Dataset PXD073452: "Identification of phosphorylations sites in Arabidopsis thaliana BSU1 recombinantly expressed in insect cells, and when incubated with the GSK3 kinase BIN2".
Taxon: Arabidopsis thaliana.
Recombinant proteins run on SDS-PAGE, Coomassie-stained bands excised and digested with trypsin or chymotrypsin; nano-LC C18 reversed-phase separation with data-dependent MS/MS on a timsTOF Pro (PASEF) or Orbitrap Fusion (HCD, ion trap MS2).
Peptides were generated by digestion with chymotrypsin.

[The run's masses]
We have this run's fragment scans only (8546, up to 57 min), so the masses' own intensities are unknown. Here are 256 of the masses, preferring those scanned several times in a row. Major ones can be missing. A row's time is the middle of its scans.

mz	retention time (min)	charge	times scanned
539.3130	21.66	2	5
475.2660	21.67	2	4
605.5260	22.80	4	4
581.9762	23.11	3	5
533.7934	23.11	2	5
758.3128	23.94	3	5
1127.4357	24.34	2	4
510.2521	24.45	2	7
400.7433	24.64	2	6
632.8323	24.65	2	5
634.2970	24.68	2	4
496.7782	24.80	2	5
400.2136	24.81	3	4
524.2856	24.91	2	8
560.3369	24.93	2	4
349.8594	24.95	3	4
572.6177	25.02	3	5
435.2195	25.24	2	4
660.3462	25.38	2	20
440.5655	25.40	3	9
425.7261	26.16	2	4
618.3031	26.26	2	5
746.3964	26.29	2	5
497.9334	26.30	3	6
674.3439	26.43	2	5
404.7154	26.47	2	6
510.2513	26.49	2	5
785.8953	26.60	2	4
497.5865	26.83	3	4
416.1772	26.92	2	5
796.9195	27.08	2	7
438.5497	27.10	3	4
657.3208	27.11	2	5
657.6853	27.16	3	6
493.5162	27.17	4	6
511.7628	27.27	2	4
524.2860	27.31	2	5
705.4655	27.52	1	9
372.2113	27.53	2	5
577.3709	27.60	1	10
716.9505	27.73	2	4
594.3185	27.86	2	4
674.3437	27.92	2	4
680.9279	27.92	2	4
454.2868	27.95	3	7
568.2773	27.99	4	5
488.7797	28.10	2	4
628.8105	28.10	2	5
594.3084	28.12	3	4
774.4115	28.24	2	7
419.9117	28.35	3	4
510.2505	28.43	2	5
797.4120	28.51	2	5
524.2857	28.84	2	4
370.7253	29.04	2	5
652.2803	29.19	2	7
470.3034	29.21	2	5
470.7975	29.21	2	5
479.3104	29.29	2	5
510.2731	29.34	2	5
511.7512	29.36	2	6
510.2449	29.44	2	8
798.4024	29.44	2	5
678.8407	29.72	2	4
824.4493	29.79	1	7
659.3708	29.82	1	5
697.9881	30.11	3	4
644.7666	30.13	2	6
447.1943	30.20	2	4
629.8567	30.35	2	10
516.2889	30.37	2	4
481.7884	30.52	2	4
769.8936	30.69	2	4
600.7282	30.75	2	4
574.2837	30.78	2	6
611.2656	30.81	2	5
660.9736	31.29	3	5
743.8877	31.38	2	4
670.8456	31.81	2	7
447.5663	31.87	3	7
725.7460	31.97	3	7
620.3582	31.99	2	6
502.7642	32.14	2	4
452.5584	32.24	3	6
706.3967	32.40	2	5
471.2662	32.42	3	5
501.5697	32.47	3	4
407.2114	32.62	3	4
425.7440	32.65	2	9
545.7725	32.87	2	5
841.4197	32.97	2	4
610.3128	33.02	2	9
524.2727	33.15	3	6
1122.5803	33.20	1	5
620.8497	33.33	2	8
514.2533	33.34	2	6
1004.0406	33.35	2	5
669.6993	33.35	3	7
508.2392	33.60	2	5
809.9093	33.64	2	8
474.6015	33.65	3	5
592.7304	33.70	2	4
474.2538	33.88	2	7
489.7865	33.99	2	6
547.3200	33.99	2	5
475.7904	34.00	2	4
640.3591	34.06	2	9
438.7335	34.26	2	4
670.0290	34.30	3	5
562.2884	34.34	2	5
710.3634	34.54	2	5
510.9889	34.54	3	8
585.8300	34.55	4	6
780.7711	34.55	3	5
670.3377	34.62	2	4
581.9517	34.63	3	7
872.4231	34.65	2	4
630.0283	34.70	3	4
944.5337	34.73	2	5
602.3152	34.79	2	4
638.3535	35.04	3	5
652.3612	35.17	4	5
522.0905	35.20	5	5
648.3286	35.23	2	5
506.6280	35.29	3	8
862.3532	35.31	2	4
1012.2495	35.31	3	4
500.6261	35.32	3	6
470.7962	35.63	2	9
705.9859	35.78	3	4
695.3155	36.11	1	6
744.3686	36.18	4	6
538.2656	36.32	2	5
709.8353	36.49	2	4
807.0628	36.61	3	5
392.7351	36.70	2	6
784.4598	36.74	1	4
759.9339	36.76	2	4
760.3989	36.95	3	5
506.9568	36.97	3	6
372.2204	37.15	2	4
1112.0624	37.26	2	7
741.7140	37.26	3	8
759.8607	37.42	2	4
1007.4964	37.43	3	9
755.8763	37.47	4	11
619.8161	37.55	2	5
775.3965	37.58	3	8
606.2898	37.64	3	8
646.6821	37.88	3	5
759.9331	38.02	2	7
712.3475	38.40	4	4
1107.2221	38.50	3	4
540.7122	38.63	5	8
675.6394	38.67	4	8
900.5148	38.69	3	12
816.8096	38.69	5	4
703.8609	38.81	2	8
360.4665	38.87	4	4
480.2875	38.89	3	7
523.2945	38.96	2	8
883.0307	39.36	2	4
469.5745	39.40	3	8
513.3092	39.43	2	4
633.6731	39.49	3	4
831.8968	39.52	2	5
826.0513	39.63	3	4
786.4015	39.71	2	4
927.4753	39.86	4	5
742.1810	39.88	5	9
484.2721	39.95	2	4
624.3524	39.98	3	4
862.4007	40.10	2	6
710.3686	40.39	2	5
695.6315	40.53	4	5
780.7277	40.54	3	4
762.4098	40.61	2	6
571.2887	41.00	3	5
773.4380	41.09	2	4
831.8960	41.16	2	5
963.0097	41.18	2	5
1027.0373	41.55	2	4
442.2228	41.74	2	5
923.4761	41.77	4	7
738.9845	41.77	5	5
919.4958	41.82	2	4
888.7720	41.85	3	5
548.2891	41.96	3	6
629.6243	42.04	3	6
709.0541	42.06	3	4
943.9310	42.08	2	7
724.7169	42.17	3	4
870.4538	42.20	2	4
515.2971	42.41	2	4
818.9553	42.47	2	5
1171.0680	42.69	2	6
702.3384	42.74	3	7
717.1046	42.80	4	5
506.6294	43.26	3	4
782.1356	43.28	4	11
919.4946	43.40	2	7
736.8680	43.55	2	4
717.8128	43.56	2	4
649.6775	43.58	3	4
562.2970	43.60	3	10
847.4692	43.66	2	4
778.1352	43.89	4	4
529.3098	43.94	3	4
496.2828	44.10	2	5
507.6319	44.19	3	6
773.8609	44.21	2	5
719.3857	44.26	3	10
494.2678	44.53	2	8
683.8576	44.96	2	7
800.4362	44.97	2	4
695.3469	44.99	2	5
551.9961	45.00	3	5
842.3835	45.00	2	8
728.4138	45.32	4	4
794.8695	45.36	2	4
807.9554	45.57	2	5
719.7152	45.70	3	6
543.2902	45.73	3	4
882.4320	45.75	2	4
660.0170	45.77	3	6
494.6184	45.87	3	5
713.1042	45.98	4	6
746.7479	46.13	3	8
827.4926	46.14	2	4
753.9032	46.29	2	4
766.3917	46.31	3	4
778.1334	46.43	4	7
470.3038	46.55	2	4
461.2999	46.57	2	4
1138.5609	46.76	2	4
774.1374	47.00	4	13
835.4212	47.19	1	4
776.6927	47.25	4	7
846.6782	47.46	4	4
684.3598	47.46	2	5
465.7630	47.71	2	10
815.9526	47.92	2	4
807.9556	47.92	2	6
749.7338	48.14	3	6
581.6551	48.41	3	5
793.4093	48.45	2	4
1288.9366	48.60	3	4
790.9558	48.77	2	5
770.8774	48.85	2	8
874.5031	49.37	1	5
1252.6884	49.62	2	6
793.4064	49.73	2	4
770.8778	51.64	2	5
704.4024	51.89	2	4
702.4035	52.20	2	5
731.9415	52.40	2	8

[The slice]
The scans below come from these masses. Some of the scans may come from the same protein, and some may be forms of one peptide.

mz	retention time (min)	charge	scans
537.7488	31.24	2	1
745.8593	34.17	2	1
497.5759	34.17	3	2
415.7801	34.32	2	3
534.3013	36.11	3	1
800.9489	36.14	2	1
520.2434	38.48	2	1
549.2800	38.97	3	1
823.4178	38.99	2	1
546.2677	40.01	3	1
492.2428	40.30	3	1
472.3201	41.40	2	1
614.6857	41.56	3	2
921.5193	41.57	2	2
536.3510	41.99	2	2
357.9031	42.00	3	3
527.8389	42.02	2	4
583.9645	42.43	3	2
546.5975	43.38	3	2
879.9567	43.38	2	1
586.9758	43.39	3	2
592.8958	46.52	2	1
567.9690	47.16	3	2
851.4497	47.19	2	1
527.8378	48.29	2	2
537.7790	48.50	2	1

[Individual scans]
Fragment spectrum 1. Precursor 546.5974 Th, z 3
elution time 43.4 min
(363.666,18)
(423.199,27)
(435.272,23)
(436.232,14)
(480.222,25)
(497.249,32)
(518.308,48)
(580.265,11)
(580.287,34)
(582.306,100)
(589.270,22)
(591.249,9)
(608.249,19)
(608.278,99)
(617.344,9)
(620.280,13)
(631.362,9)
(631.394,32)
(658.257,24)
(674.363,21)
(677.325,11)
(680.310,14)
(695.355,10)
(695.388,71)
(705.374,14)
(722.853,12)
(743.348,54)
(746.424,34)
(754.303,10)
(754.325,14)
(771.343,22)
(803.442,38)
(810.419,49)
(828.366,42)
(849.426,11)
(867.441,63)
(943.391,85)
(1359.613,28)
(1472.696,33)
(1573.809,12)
Best hit: GDIHGQYGDLM(+15.99)RLF (0.99)
Marked peaks: 423.20 b4, 435.27 y3, 436.23 int IHGQ, 480.22 b5, 518.31 y4-CH4SO, 580.29 a6, 582.31 y4, 591.25 b6-NH3, 608.28 b6, 631.39 y5-CH4SO, 680.31 b12++, 695.39 y5, 743.35 a7, 746.42 y6-CH4SO, 771.34 b7, 803.44 y7-CH4SO, 810.42 y6, 828.37 b8, 849.43 y7-H2O, 867.44 y7, 943.39 b9, 1359.61 b12, 1472.70 b13

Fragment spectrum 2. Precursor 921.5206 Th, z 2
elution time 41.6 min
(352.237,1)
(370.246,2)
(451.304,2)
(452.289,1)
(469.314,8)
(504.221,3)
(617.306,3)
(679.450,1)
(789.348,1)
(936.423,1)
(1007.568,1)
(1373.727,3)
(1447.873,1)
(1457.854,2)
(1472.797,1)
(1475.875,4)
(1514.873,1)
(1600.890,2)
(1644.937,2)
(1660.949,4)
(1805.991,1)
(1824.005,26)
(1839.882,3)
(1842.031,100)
Best hit: QLKVPIKVFGDIHGQY (0.99)
Marked peaks: 352.24 b3-H2O, 370.25 b3, 451.30 b4-H2O, 452.29 b4-NH3, 469.31 b4, 504.22 y4, 617.31 y5, 679.45 b6, 789.35 y7, 936.42 y8, 1373.73 y12, 1447.87 a13, 1457.85 b13-H2O, 1472.80 y13, 1475.88 b13, 1600.89 y14, 1660.95 b15, 1842.03 precursor

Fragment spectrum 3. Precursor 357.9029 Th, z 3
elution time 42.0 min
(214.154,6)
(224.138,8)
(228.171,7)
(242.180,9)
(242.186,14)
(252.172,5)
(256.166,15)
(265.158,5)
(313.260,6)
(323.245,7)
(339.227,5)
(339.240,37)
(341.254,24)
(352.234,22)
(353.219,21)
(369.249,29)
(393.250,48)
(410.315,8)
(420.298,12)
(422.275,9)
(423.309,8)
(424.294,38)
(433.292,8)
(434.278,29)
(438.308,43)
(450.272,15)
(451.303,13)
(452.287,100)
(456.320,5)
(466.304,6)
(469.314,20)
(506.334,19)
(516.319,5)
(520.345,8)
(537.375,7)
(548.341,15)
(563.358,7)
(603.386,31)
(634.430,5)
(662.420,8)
Best hit: QLKVPIKVF (0.99)
Marked peaks: 214.15 a2, 224.14 b2-H2O, 228.17 int KV, 242.19 int LK, 265.16 y2, 339.24 int PIK, 341.25 int LKV, 352.23 b3-H2O, 353.22 b3-NH3, 393.25 y3, 438.31 int LKVP, 451.30 b4-H2O, 452.29 b4-NH3, 469.31 b4, 506.33 y4, 603.39 y5, 662.42 b6-NH3

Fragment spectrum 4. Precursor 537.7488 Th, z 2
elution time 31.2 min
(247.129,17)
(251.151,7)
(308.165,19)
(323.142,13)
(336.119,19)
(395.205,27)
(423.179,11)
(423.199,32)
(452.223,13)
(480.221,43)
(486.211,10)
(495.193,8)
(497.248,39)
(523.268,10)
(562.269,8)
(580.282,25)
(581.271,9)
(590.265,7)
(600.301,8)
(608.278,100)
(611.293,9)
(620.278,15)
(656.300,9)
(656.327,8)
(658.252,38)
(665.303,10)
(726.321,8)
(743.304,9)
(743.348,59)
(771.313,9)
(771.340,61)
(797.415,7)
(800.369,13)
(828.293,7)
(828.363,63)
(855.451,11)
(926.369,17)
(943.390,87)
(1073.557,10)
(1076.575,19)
Relative to scan 1, the neutral mass is about 563.29 Da lighter. Shared peaks include that scan's b4, b5, b6, b7, b8 and b9. Moved by the same mass: scan 1's y6 to 247.13 (y2 here).
Best hit: GDIHGQYGDL (0.99)
Marked peaks: 247.13 y2, 251.15 int IH, 336.12 int YGD, 395.21 a4, 423.20 b4, 452.22 a5, 480.22 b5, 486.21 int HGQY, 580.28 a6, 590.27 b6-H2O, 608.28 b6, 743.35 a7, 771.34 b7, 800.37 a8, 828.36 b8, 926.37 b9-NH3, 943.39 b9

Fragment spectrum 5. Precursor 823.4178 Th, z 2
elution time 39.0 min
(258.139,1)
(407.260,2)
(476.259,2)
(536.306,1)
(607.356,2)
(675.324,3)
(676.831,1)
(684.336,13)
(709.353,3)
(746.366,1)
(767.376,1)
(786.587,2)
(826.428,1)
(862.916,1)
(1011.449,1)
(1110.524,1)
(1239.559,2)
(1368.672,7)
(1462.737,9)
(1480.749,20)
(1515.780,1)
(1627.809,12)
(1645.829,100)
Best hit: EVKHLC(+57.02)DEVEKIF (0.99)
Marked peaks: 407.26 y3, 476.26 b4-H2O, 536.31 y4, 607.36 b5, 675.32 b11-H2O++, 684.34 b11++, 709.35 y11++, 767.38 b6, 1011.45 b8, 1110.52 b9, 1239.56 b10, 1462.74 b12-H2O, 1480.75 b12

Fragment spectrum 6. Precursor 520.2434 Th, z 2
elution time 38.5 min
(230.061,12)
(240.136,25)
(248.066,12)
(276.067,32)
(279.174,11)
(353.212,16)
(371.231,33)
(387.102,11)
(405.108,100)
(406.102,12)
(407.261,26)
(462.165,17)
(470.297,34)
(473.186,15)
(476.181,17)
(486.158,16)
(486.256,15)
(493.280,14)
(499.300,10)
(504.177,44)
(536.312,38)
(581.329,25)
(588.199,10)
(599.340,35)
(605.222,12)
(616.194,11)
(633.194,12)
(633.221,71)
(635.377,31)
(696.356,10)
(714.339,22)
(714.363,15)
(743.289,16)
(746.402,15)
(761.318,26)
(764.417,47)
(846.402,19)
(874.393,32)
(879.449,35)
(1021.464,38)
Against scan 5, the neutral mass is about 606.35 Da lighter. Recurring here: that scan's y3 and y4. Shifted by that mass: that scan's b8 to 405.11 (b3 here), b9 to 504.18 (b4 here), b10 to 633.22 (b5 here), b12 to 874.39 (b7 here).
Best hit: C(+57.02)DEVEKIF (0.99)
Marked peaks: 248.07 a2, 276.07 b2, 279.17 y2, 371.23 int EKI, 387.10 b3-H2O, 405.11 b3, 407.26 y3, 470.30 int VEKI, 473.19 int DEVE, 476.18 a4, 486.16 b4-H2O, 486.26 int EVEK, 504.18 b4, 536.31 y4, 605.22 a5, 633.22 b5, 635.38 y5, 746.40 y6-H2O, 761.32 b6, 764.42 y6, 846.40 a7, 874.39 b7, 879.45 y7

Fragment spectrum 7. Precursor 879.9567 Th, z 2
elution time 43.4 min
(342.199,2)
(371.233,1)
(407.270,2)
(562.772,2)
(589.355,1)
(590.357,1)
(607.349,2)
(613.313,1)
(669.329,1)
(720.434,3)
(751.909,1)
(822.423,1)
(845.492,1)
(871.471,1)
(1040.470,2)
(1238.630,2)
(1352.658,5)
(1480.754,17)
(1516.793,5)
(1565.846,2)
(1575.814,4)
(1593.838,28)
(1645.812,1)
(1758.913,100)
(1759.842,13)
Compared with scan 5, this peptide measures about 113.08 Da heavier. Shared peaks include scan 5's y3. Shifted by that mass: that scan's b5 to 720.43 (b6 here), b10 to 1352.66 (b11 here), b12 to 1593.84 (b13 here).
Best hit: LEVKHLC(+57.02)DEVEKIF (0.99)
Marked peaks: 342.20 b3, 407.27 y3, 562.77 b9++, 589.36 b5-H2O, 607.35 b5, 720.43 b6, 1352.66 b11, 1480.75 b12, 1516.79 y12, 1565.85 a13, 1575.81 b13-H2O, 1593.84 b13, 1645.81 y13, 1758.91 precursor

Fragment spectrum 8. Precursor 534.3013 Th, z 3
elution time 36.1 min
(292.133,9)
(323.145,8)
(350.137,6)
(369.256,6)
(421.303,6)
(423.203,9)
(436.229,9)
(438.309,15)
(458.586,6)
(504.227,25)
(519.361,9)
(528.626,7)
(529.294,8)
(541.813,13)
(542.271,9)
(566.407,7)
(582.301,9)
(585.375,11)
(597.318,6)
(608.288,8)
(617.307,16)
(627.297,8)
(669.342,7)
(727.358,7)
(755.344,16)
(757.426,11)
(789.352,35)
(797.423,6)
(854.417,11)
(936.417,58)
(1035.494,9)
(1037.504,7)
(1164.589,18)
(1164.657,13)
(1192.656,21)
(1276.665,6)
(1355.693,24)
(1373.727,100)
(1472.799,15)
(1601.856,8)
Relative to scan 2, this peptide measures about 241.14 Da lighter. Recurring here: that scan's y4, y5, y7, y8, y12 and y13. Shifted by that mass: that scan's b6 to 438.31 (b4 here).
Best hit: KVPIKVFGDIHGQY (0.99)
Marked peaks: 292.13 y2-H2O, 323.15 int HGQ, 350.14 y3-NH3, 423.20 int GDIH, 436.23 int IHGQ, 438.31 b4, 504.23 y4, 528.63 precursor-NH3+++, 566.41 b5, 582.30 y10++, 585.38 int PIKVF, 617.31 y5, 789.35 y7, 936.42 y8, 1035.49 y9, 1276.67 y11, 1355.69 y12-H2O, 1373.73 y12, 1472.80 y13

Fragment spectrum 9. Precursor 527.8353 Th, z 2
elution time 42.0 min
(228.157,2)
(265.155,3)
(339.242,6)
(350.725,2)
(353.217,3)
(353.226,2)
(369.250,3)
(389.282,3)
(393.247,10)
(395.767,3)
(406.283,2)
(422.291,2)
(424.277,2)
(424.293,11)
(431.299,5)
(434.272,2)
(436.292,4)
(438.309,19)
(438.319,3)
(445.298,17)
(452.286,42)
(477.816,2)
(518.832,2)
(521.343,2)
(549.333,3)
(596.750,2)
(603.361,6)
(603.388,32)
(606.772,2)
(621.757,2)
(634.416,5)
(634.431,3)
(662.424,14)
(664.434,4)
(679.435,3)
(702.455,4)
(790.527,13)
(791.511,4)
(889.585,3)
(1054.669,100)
Against scan 3, the neutral mass is about 17.03 Da lighter. Recurring here: that scan's y2, y3 and y5. Moved by the same mass: that scan's b4 to 452.29.
Best hit: (-17.03)-QLKVPIKVF (0.99)
Marked peaks: 265.16 y2, 353.22 b3, 393.25 y3, 395.77 b7++, 424.29 a4, 434.27 b4-H2O, 436.29 b8-H2O++, 438.31 int LKVP, 445.30 b8++, 452.29 b4, 518.83 precursor-H2O++, 521.34 a5, 549.33 b5, 603.39 y5, 634.43 a6, 662.42 b6, 702.46 y6, 790.53 b7, 889.59 b8, 1054.67 precursor

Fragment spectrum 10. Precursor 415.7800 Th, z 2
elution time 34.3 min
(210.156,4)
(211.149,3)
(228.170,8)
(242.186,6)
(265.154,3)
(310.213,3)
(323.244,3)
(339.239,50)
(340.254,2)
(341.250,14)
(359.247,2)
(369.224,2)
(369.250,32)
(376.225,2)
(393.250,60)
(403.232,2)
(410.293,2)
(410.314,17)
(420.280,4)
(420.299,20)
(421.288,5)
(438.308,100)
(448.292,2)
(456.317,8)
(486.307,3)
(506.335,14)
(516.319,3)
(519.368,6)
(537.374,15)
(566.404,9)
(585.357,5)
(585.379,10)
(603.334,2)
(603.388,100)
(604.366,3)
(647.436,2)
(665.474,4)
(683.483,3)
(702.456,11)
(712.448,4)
Compared with scan 3, this peptide measures about 241.14 Da lighter. Shared peaks include scan 3's y2, y3, y4 and y5. Shifted by that mass: scan 3's b4 to 228.17 (b2 here).
Best hit: KVPIKVF (0.99)
Marked peaks: 228.17 b2, 242.19 int IK, 265.15 y2, 310.21 int VPI, 339.24 int PIK, 376.23 y3-NH3, 393.25 y3, 410.31 a4, 420.30 b4-H2O, 438.31 b4, 506.34 y4, 566.40 b5, 603.39 y5, 665.47 b6, 702.46 y6

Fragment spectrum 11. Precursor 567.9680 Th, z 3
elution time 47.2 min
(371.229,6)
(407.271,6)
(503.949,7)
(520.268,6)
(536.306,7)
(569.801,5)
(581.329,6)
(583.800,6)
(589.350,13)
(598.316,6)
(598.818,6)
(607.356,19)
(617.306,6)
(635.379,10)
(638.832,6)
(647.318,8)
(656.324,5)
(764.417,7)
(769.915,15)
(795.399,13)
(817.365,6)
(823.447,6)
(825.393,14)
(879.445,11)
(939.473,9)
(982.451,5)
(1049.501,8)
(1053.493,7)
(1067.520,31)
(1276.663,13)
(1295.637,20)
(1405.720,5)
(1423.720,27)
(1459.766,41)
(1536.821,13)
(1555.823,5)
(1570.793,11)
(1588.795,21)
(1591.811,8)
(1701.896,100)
Compared with scan 7, this peptide measures about 57.02 Da lighter. Shared peaks include that scan's b5 and y3. Moved by the same mass: that scan's b11 to 1295.64, b12 to 1423.72, b13 to 1536.82, y12 to 1459.77, y13 to 1588.80.
Best hit: LEVKHLCDEVEKIF (0.99)
Marked peaks: 371.23 int EKI, 407.27 y3, 536.31 y4, 583.80 b10++, 589.35 b5-H2O, 607.36 b5, 635.38 y5, 764.42 y6, 823.45 b7, 879.45 y7, 982.45 y8, 1049.50 b9-H2O, 1067.52 b9, 1295.64 b11, 1405.72 b12-H2O, 1423.72 b12, 1459.77 y12, 1536.82 b13, 1570.79 y13-H2O, 1588.80 y13, 1701.90 precursor

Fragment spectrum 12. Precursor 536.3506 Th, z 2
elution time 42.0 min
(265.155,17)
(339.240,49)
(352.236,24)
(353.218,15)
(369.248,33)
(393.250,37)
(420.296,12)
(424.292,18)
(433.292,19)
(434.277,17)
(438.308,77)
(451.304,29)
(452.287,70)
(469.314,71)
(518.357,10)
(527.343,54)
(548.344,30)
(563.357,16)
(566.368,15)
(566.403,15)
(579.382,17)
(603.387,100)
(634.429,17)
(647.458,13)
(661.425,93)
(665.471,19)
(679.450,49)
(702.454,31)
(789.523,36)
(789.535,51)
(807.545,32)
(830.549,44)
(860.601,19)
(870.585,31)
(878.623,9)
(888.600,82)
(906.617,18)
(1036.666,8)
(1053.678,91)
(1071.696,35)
Same neutral mass as scan 3, at another charge and at about the same time. The peaks in common include that scan's b4, y2, y3 and y5.
Best hit: QLKVPIKVF (0.99)
Marked peaks: 265.16 y2, 339.24 int PIK, 352.24 b3-H2O, 353.22 b3-NH3, 393.25 y3, 438.31 int LKVP, 451.30 b4-H2O, 452.29 b4-NH3, 469.31 b4, 527.34 precursor-H2O++, 566.37 b5, 603.39 y5, 679.45 b6, 702.45 y6, 789.54 b7-H2O, 807.55 b7, 830.55 y7, 878.62 a8, 888.60 b8-H2O, 906.62 b8, 1071.70 precursor

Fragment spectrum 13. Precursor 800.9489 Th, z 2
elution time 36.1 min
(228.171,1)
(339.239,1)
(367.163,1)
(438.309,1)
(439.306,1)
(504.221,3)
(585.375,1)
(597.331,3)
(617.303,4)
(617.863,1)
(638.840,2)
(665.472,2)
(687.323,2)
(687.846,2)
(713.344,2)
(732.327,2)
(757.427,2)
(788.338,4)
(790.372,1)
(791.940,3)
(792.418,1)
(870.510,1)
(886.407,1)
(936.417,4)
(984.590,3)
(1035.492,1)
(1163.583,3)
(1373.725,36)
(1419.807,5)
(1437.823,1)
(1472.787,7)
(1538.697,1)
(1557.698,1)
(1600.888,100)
Same neutral mass as scan 8, at another charge and at about the same time. Recurring here: that scan's b4, y4, y5, y8, y9, y12 and y13.
Best hit: KVPIKVFGDIHGQY (0.99)
Marked peaks: 228.17 b2, 339.24 int PIK, 367.16 y3, 438.31 b4, 504.22 y4, 585.38 int PIKVF, 617.30 y5, 617.86 b11++, 638.84 y11++, 665.47 b6, 732.33 y6, 791.94 precursor-H2O++, 936.42 y8, 984.59 b9, 1035.49 y9, 1163.58 y10, 1373.73 y12, 1419.81 b13, 1472.79 y13, 1600.89 precursor

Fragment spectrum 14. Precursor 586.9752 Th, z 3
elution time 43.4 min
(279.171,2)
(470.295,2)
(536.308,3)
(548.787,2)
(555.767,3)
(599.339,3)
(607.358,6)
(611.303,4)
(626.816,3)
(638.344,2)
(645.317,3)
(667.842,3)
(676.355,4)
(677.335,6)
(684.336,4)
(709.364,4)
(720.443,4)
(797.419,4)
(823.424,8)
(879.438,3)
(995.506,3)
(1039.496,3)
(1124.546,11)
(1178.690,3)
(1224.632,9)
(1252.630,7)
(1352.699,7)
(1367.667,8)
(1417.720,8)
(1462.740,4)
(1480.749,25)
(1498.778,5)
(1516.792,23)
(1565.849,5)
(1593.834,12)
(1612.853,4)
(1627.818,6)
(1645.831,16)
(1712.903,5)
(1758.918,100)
The same neutral mass as scan 7, in a different charge state and at about the same time. Shared peaks include scan 7's b5, b6, b12, b13, y12 and y13.
Best hit: LEVKHLC(+57.02)DEVEKIF (0.99)
Marked peaks: 279.17 y2, 470.30 b4, 536.31 y4, 607.36 b5, 645.32 y10++, 709.36 y11++, 720.44 b6, 797.42 b13++, 823.42 y13++, 879.44 y7, 995.51 b8, 1124.55 b9, 1417.72 y11, 1462.74 b12-H2O, 1480.75 b12, 1498.78 y12-H2O, 1516.79 y12, 1565.85 a13, 1593.83 b13, 1627.82 y13-H2O, 1645.83 y13, 1758.92 precursor

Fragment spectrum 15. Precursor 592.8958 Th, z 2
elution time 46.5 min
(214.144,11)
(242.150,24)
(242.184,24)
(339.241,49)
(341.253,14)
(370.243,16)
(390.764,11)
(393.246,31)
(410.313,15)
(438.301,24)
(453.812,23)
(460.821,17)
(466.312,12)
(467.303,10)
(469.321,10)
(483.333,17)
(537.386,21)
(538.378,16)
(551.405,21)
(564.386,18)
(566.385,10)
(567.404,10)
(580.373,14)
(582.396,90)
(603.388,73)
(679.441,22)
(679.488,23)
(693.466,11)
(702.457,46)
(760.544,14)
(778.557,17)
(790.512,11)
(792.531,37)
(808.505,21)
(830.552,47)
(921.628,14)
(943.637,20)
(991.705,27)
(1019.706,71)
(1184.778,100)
Compared with scan 3, the neutral mass is about 113.09 Da heavier. The peaks in common include that scan's y3 and y5. Moved by the same mass: that scan's b4 to 582.40 (b5 here).
Best hit: LQLKVPIKVF (0.99)
Marked peaks: 242.15 b2, 339.24 int PIK, 341.25 int LKV, 370.24 int QLK, 393.25 y3, 460.82 b8++, 483.33 b4, 564.39 b5-H2O, 582.40 b5, 603.39 y5, 679.44 b6, 702.46 y6, 792.53 b7, 830.55 y7, 943.64 y8, 991.71 a9, 1019.71 b9, 1184.78 precursor

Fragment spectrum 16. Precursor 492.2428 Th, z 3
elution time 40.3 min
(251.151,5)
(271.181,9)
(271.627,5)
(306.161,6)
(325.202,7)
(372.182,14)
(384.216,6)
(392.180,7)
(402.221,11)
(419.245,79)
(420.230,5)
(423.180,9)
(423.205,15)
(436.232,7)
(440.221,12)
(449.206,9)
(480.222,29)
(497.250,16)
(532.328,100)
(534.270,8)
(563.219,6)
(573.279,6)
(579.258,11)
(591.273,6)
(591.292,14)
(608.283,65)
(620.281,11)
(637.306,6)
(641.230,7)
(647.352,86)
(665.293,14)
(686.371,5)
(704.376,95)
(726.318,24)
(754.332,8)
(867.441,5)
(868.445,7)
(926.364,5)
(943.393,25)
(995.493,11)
Compared with scan 4, the neutral mass is about 400.22 Da heavier. Recurring here: that scan's b4, b5, b6 and b9. Shifted by that mass: scan 4's y2 to 647.35 (y5 here).
Best hit: GDIHGQYGDLMRL (0.99)
Marked peaks: 251.15 int IH, 271.18 y2-NH3, 402.22 y3-NH3, 419.25 y3, 423.21 b4, 436.23 int IHGQ, 449.21 int YGDL, 480.22 b5, 532.33 y4, 608.28 b6, 647.35 y5, 686.37 y6-H2O, 704.38 y6, 867.44 y7, 926.36 b9-NH3, 943.39 b9, 995.49 y8

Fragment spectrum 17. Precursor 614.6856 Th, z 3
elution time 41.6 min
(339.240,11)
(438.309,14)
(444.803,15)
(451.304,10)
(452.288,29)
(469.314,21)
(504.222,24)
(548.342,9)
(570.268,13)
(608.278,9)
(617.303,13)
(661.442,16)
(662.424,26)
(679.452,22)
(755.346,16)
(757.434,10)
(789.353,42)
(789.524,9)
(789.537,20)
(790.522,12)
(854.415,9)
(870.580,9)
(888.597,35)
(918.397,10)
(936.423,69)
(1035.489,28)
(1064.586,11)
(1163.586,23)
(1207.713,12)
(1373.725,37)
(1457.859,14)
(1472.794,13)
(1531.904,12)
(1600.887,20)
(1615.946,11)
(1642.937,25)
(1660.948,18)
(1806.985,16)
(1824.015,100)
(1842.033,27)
The same neutral mass as scan 2, at another charge and at about the same time. The peaks in common include that scan's b15, y4, y5, y7, y8, y12, y13 and y14.
Best hit: QLKVPIKVFGDIHGQY (0.99)
Marked peaks: 339.24 int PIK, 438.31 int LKVP, 444.80 b8-H2O++, 451.30 b4-H2O, 452.29 b4-NH3, 469.31 b4, 504.22 y4, 617.30 y5, 661.44 b6-H2O, 662.42 b6-NH3, 679.45 b6, 789.35 y7, 789.54 b7-H2O, 790.52 b7-NH3, 888.60 b8-H2O, 936.42 y8, 1035.49 y9, 1163.59 y10, 1207.71 b11-H2O, 1373.73 y12, 1457.86 b13-H2O, 1472.79 y13, 1600.89 y14, 1642.94 b15-H2O, 1660.95 b15, 1842.03 precursor

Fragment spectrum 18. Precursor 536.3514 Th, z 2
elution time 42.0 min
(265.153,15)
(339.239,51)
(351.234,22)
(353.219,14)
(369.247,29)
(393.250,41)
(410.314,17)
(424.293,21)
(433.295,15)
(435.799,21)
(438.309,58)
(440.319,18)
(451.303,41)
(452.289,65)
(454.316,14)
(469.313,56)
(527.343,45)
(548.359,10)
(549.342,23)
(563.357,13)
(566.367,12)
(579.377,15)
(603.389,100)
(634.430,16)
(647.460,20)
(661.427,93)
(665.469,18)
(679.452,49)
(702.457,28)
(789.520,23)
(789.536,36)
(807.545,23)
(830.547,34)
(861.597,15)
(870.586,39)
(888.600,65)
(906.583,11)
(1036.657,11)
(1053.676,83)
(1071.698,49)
The same neutral mass as scan 3, in a different charge state and at about the same time. Recurring here: that scan's b4, y2, y3 and y5.
Best hit: QLKVPIKVF (0.99)
Marked peaks: 265.15 y2, 339.24 int PIK, 353.22 b3-NH3, 393.25 y3, 438.31 int LKVP, 451.30 b4-H2O, 452.29 b4-NH3, 469.31 b4, 527.34 precursor-H2O++, 548.36 b5-H2O, 549.34 b5-NH3, 566.37 b5, 603.39 y5, 679.45 b6, 702.46 y6, 789.54 b7-H2O, 807.55 b7, 830.55 y7, 888.60 b8-H2O, 1071.70 precursor

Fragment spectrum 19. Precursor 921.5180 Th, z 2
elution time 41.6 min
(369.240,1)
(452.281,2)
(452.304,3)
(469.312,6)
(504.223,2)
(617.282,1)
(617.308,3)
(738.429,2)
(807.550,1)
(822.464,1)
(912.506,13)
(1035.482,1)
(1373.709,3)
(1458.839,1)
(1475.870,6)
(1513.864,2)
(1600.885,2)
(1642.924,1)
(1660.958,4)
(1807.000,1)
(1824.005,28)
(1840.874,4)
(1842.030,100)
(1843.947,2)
Same precursor as scan 2 and at about the same time. Shared peaks include scan 2's b4, b13, b15, y4, y5, y12 and y14.
Best hit: QLKVPIKVFGDIHGQY (0.90)
Marked peaks: 452.28 b4-NH3, 469.31 b4, 504.22 y4, 617.31 y5, 738.43 b13++, 807.55 b7, 822.46 b15-NH3++, 912.51 precursor-H2O++, 1035.48 y9, 1373.71 y12, 1458.84 b13-NH3, 1475.87 b13, 1600.89 y14, 1642.92 b15-H2O, 1660.96 b15, 1842.03 precursor

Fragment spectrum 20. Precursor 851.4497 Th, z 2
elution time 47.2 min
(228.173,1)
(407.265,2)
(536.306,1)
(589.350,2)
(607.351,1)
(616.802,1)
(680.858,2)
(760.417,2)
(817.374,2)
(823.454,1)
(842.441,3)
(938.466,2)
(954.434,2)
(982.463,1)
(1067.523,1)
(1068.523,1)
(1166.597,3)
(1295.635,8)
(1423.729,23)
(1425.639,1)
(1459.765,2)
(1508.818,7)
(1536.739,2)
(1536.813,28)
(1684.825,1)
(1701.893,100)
Same neutral mass as scan 11, at another charge and at about the same time. Shared peaks include that scan's b9, b11, b12, b13, y3, y4, y8 and y12.
Best hit: LEVKHLCDEVEKIF (0.99)
Marked peaks: 228.17 int VK, 407.27 y3, 536.31 y4, 589.35 b5-H2O, 607.35 b5, 616.80 y10++, 680.86 y11++, 823.45 b7, 842.44 precursor-H2O++, 938.47 b8, 982.46 y8, 1067.52 b9, 1068.52 b9 isotope, 1166.60 b10, 1295.64 b11, 1423.73 b12, 1459.77 y12, 1508.82 a13, 1536.81 b13, 1701.89 precursor

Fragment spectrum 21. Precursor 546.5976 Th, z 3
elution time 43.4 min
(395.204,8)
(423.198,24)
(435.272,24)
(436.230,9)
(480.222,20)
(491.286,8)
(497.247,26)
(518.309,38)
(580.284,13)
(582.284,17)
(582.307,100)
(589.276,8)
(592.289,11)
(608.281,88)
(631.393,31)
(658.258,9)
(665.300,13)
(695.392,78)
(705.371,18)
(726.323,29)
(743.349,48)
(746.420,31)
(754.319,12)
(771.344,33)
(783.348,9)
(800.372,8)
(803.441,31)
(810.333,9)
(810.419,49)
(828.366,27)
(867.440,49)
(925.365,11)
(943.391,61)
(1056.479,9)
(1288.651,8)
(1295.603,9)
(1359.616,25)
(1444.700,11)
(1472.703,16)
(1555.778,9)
The same precursor as scan 1 and at about the same time. Recurring here: that scan's b9, b12, b13, y3, y4, y5, y6 and y7.
Best hit: GDIHGQYGDLM(+15.99)RLF (0.99)
Marked peaks: 395.20 a4, 423.20 b4, 435.27 y3, 436.23 int IHGQ, 480.22 b5, 518.31 y4-CH4SO, 580.28 a6, 582.31 y4, 608.28 b6, 631.39 y5-CH4SO, 695.39 y5, 743.35 a7, 746.42 y6-CH4SO, 754.32 b7-NH3, 771.34 b7, 800.37 a8, 803.44 y7-CH4SO, 810.42 y6, 828.37 b8, 867.44 y7, 943.39 b9, 1056.48 b10, 1288.65 y11-CH4SO, 1359.62 b12, 1444.70 a13, 1472.70 b13

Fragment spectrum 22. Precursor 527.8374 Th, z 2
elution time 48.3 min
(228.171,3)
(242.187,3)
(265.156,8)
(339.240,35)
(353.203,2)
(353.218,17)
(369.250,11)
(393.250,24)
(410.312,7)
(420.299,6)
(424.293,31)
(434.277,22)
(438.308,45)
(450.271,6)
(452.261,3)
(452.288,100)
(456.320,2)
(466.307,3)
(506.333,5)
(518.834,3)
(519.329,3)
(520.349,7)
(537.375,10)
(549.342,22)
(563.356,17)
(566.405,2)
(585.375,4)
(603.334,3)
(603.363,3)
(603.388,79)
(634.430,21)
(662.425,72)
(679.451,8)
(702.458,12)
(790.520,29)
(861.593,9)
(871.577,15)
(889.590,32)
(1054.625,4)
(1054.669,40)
The same precursor as scan 9, but 6 min later. Recurring here: that scan's b5, b6, b7, b8, y2, y3, y5 and y6.
Best hit: (-17.03)-QLKVPIKVF (0.99)
Marked peaks: 228.17 int KV, 242.19 int LK, 265.16 y2, 339.24 int PIK, 353.22 b3, 393.25 y3, 424.29 a4, 434.28 b4-H2O, 438.31 int LKVP, 452.29 b4, 506.33 y4, 518.83 precursor-H2O++, 519.33 precursor-NH3++, 549.34 b5, 603.39 y5, 634.43 a6, 662.43 b6, 702.46 y6, 790.52 b7, 861.59 a8, 871.58 b8-H2O, 889.59 b8, 1054.67 precursor

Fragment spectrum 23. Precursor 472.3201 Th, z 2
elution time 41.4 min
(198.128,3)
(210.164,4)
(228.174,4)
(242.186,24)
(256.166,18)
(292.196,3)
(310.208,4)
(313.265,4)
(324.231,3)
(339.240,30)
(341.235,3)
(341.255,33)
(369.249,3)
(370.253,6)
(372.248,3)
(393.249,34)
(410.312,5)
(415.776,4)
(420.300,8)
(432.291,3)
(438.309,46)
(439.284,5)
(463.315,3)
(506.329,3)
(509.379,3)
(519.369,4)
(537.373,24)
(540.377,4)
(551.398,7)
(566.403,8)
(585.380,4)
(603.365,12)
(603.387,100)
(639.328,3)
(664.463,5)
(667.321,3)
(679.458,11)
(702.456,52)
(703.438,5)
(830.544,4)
Compared with scan 10, this peptide measures about 113.08 Da heavier. The peaks in common include that scan's y3, y4, y5 and y6. Moved by the same mass: that scan's b2 to 341.26 (b3 here), b4 to 551.40 (b5 here).
Best hit: LKVPIKVF (0.99)
Marked peaks: 242.19 b2, 313.27 a3, 324.23 b3-NH3, 339.24 int PIK, 341.26 b3, 393.25 y3, 410.31 a4, 415.78 y7++, 420.30 b4-H2O, 438.31 b4, 463.32 precursor-H2O++, 506.33 y4, 551.40 b5, 603.39 y5, 702.46 y6, 830.54 y7

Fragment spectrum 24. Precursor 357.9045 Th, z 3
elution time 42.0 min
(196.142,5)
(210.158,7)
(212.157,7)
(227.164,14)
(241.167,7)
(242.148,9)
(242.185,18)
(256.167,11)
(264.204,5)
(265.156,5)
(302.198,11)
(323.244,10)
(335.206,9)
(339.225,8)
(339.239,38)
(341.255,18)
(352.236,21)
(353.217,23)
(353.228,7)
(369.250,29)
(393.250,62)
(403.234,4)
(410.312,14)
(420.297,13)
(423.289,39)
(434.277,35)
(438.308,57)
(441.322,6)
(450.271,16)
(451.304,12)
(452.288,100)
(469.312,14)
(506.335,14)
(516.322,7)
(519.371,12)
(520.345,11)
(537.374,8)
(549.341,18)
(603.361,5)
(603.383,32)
Same neutral mass as scan 18, at another charge and at about the same time. Recurring here: that scan's b4, y2, y3 and y5.
Best hit: QLKVPIKVF (0.99)
Marked peaks: 242.15 b2, 242.19 int LK, 265.16 y2, 302.20 y5++, 339.24 int PIK, 341.26 int LKV, 352.24 b3-H2O, 353.22 b3-NH3, 393.25 y3, 438.31 int LKVP, 441.32 a4, 451.30 b4-H2O, 452.29 b4-NH3, 469.31 b4, 506.34 y4, 549.34 b5-NH3, 603.38 y5

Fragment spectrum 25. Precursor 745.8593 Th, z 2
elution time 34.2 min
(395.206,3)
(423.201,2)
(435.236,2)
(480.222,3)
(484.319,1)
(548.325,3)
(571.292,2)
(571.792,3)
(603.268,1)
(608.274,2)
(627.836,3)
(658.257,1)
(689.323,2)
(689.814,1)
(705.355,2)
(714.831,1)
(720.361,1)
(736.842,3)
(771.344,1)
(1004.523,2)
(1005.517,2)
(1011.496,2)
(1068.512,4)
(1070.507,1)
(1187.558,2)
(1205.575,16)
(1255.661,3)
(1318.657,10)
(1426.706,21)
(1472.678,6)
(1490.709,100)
Compared with scan 16, this peptide measures about 16.00 Da heavier. Shared peaks include scan 16's b4, b5 and b6. Shifted by that mass: that scan's y3 to 435.24, y4 to 548.33, y6 to 720.36, y8 to 1011.50.
Best hit: GDIHGQYGDLM(+15.99)RL (0.99)
Marked peaks: 395.21 a4, 423.20 b4, 435.24 y3, 480.22 b5, 548.33 y4, 608.27 b6, 720.36 y6, 736.84 precursor-H2O++, 771.34 b7, 1004.52 y9-CH4SO, 1011.50 y8, 1068.51 y9, 1187.56 y10-H2O, 1205.58 y10, 1318.66 y11, 1490.71 precursor

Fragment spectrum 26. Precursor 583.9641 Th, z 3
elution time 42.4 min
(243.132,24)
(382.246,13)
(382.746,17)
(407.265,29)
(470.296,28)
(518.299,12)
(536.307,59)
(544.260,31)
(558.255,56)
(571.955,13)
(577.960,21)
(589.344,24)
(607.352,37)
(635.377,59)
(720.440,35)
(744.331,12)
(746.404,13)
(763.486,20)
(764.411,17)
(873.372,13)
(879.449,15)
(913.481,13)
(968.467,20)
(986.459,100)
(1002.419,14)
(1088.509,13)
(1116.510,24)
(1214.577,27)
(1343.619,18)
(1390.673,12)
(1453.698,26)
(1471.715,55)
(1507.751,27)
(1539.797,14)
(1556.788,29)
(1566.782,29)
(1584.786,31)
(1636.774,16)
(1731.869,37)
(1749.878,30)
Relative to scan 7, this peptide measures about 9.03 Da lighter. The peaks in common include scan 7's b5, b6 and y3. Moved by the same mass, divided by the ion's charge: scan 7's b9++ to 558.26, b11 to 1343.62, b12 to 1471.72, b13 to 1584.79, y12 to 1507.75.
Best hit: LEVKHLC(+47.98)DEVEKIF (0.90)
Marked peaks: 243.13 b2, 407.27 y3, 470.30 b4, 518.30 y4-H2O, 536.31 y4, 558.26 b9++, 577.96 precursor-H2O+++, 589.34 b5-H2O, 607.35 b5, 635.38 y5, 720.44 b6, 746.40 y6-H2O, 764.41 y6, 879.45 y7, 968.47 b8-H2O, 986.46 b8, 1214.58 b10, 1343.62 b11, 1390.67 y11-H2O, 1453.70 b12-H2O, 1471.72 b12, 1507.75 y12, 1566.78 b13-H2O, 1584.79 b13, 1636.77 y13, 1749.88 precursor

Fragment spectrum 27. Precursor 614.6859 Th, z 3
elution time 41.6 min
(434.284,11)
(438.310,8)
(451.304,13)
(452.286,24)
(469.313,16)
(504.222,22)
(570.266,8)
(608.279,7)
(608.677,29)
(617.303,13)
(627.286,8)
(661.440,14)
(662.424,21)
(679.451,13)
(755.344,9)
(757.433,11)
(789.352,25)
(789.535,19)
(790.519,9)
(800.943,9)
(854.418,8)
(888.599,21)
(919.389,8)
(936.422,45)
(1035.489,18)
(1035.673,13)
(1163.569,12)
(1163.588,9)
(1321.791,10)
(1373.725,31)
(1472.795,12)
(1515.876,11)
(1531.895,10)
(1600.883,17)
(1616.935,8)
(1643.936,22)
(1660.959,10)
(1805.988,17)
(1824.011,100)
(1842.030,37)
The same precursor as scan 17 and at about the same time. The peaks in common include scan 17's y5, y7, y8, y9, y10, y12, y13 and y14.
Best hit: QLKVPIKVFGDIHGQY (0.99)
Marked peaks: 438.31 int LKVP, 451.30 b4-H2O, 452.29 b4-NH3, 469.31 b4, 504.22 y4, 608.68 precursor-H2O+++, 617.30 y5, 661.44 b6-H2O, 662.42 b6-NH3, 679.45 b6, 789.35 y7, 789.54 b7-H2O, 790.52 b7-NH3, 800.94 y14++, 888.60 b8-H2O, 919.39 y8-NH3, 936.42 y8, 1035.49 y9, 1035.67 b9-H2O, 1163.59 y10, 1321.79 b12-NH3, 1373.73 y12, 1472.80 y13, 1515.88 b14-NH3, 1600.88 y14, 1643.94 b15-NH3, 1660.96 b15, 1842.03 precursor

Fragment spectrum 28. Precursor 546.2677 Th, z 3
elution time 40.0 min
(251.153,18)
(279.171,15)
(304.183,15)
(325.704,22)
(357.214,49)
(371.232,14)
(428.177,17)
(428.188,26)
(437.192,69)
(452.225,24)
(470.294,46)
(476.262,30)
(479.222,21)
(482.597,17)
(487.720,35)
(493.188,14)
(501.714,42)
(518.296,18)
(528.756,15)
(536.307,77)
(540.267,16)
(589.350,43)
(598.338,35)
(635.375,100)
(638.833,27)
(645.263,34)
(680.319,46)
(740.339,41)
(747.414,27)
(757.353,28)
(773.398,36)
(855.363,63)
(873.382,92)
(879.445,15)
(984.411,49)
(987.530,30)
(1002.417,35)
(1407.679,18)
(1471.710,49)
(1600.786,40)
Relative to scan 5, the neutral mass is about 9.04 Da lighter. Shared peaks include that scan's y4. Moved by the same mass: that scan's b8 to 1002.42, b12 to 1471.71.
Best hit: EVKHLC(+47.98)DEVEKIF (0.90)
Marked peaks: 251.15 int HL, 279.17 y2, 304.18 b5++, 357.21 b3, 371.23 int EKI, 428.19 b7-H2O++, 437.19 b7++, 470.29 int VEKI, 476.26 b4-H2O, 501.71 b8++, 518.30 y4-H2O, 536.31 y4, 540.27 precursor-H2O+++, 589.35 b5-H2O, 635.38 y5, 740.34 b6-H2O, 855.36 b7-H2O, 873.38 b7, 879.45 y7, 984.41 b8-H2O, 1002.42 b8, 1471.71 b12

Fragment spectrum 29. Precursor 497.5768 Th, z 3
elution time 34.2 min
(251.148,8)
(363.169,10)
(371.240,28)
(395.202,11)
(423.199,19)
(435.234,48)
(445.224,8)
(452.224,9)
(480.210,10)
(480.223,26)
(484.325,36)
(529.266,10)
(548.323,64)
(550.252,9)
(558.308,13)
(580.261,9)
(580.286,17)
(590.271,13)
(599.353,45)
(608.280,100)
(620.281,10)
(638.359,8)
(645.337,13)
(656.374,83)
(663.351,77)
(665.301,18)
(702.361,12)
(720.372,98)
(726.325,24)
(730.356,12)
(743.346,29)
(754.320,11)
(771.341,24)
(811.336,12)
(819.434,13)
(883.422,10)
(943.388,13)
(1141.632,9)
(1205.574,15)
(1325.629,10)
The same neutral mass as scan 25, at another charge and at about the same time. Recurring here: that scan's b4, b5, b6, b7, y3, y4, y6 and y10.
Best hit: GDIHGQYGDLM(+15.99)RL (0.99)
Marked peaks: 251.15 int IH, 371.24 y3-CH4SO, 395.20 a4, 423.20 b4, 435.23 y3, 452.22 a5, 480.22 b5, 484.33 y4-CH4SO, 548.32 y4, 580.29 a6, 590.27 b6-H2O, 599.35 y5-CH4SO, 608.28 b6, 645.34 y5-H2O, 656.37 y6-CH4SO, 663.35 y5, 702.36 y6-H2O, 720.37 y6, 743.35 a7, 754.32 b7-NH3, 771.34 b7, 811.34 b8-NH3, 819.43 y7-CH4SO, 943.39 b9, 1205.57 y10

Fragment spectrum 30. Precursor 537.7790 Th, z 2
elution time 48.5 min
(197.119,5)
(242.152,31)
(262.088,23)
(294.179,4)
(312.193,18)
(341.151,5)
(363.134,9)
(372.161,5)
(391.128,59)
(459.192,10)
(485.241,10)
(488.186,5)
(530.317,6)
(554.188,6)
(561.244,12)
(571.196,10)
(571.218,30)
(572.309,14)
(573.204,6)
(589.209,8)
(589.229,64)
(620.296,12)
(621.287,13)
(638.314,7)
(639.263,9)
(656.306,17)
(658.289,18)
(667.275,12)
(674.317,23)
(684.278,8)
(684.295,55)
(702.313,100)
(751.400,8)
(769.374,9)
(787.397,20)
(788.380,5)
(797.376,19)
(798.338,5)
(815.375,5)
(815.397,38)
Best hit: M(+15.99)NEPTLLQL (0.99)
Marked peaks: 242.15 y2-H2O, 262.09 b2, 294.18 int PTL-H2O, 312.19 int PTL, 363.13 a3, 391.13 b3, 488.19 b4, 571.22 b5-H2O, 589.23 b5, 638.31 b6-CH4SO, 674.32 a6, 702.31 b6, 751.40 b7-CH4SO, 787.40 a7, 815.40 b7

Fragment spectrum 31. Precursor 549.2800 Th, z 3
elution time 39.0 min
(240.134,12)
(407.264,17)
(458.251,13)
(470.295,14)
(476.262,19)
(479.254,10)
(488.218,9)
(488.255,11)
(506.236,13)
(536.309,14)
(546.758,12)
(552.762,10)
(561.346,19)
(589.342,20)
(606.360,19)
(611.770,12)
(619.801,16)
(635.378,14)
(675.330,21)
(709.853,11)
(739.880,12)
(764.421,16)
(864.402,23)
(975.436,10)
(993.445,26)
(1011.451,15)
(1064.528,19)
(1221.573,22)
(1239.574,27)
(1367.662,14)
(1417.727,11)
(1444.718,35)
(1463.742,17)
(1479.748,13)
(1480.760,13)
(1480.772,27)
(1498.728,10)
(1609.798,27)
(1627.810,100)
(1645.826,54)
Same neutral mass as scan 5, in a different charge state and at about the same time. The peaks in common include that scan's b8, b10, b12, y3 and y4.
Best hit: EVKHLC(+57.02)DEVEKIF (0.99)
Marked peaks: 407.26 y3, 476.26 b4-H2O, 506.24 b8++, 536.31 y4, 546.76 b9-H2O++, 589.34 b5-H2O, 611.77 b10-NH3++, 635.38 y5, 675.33 b11-H2O++, 764.42 y6, 864.40 b7-H2O, 993.45 b8-H2O, 1011.45 b8, 1221.57 b10-H2O, 1239.57 b10, 1367.66 b11, 1417.73 y11, 1463.74 b12-NH3, 1480.76 b12, 1645.83 precursor

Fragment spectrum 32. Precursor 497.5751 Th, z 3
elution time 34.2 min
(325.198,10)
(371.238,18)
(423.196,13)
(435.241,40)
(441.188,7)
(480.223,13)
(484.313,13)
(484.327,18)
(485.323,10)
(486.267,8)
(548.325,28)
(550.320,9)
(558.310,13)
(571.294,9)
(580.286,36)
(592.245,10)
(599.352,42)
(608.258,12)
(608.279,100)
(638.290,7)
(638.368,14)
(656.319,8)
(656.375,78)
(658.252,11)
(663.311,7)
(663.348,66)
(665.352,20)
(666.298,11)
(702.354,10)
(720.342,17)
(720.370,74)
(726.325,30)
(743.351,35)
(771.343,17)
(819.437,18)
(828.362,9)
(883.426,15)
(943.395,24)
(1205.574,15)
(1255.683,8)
Same neutral mass as scan 25, in a different charge state and at about the same time. The peaks in common include scan 25's b4, b5, b6, b7, y3, y4, y6 and y10.
Best hit: GDIHGQYGDLM(+15.99)RL (0.99)
Marked peaks: 371.24 y3-CH4SO, 423.20 b4, 435.24 y3, 480.22 b5, 484.33 y4-CH4SO, 548.33 y4, 580.29 a6, 599.35 y5-CH4SO, 608.28 b6, 656.38 y6-CH4SO, 663.35 y5, 702.35 y6-H2O, 720.37 y6, 743.35 a7, 771.34 b7, 819.44 y7-CH4SO, 828.36 b8, 883.43 y7, 943.40 b9, 1205.57 y10

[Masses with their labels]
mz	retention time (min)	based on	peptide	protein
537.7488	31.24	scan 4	GDIHGQYGDL	BSU1
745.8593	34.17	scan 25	GDIHGQYGDLM(+15.99)RL	BSU1
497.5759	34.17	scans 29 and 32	GDIHGQYGDLM(+15.99)RL	BSU1
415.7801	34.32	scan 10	KVPIKVF	BSU1
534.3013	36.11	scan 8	KVPIKVFGDIHGQY	BSU1
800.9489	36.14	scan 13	KVPIKVFGDIHGQY	BSU1
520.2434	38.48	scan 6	C(+57.02)DEVEKIF	BSU1
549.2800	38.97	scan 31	EVKHLC(+57.02)DEVEKIF	BSU1
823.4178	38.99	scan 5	EVKHLC(+57.02)DEVEKIF	BSU1
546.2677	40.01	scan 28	EVKHLC(+47.98)DEVEKIF	BSU1
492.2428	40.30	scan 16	GDIHGQYGDLMRL	BSU1
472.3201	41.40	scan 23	LKVPIKVF	BSU1
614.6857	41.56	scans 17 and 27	QLKVPIKVFGDIHGQY	BSU1
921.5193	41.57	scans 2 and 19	QLKVPIKVFGDIHGQY	BSU1
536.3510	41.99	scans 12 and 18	QLKVPIKVF	BSU1
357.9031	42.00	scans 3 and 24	QLKVPIKVF	BSU1
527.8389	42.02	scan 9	(-17.03)-QLKVPIKVF	BSU1
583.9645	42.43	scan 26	LEVKHLC(+47.98)DEVEKIF	BSU1
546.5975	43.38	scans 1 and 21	GDIHGQYGDLM(+15.99)RLF	BSU1
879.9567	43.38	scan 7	LEVKHLC(+57.02)DEVEKIF	BSU1
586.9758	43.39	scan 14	LEVKHLC(+57.02)DEVEKIF	BSU1
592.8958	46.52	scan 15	LQLKVPIKVF	BSU1
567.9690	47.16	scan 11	LEVKHLCDEVEKIF	BSU1
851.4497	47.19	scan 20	LEVKHLCDEVEKIF	BSU1
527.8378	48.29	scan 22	(-17.03)-QLKVPIKVF	BSU1
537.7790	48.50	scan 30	M(+15.99)NEPTLLQL	BSU1

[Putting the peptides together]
- Scans 1, 2, 3, 4, 5, 6, 7, 8, 9, 10, 11, 12, 13, 14, 15, 16, 17, 18, 19, 20, 21, 22, 23, 24, 25, 26, 27, 28, 29, 30, 31 and 32: 13 peptides of Serine/threonine-protein phosphatase BSU1 (BSU1, Q9LR78). These scans cover residues 479-522 of its 793 residues.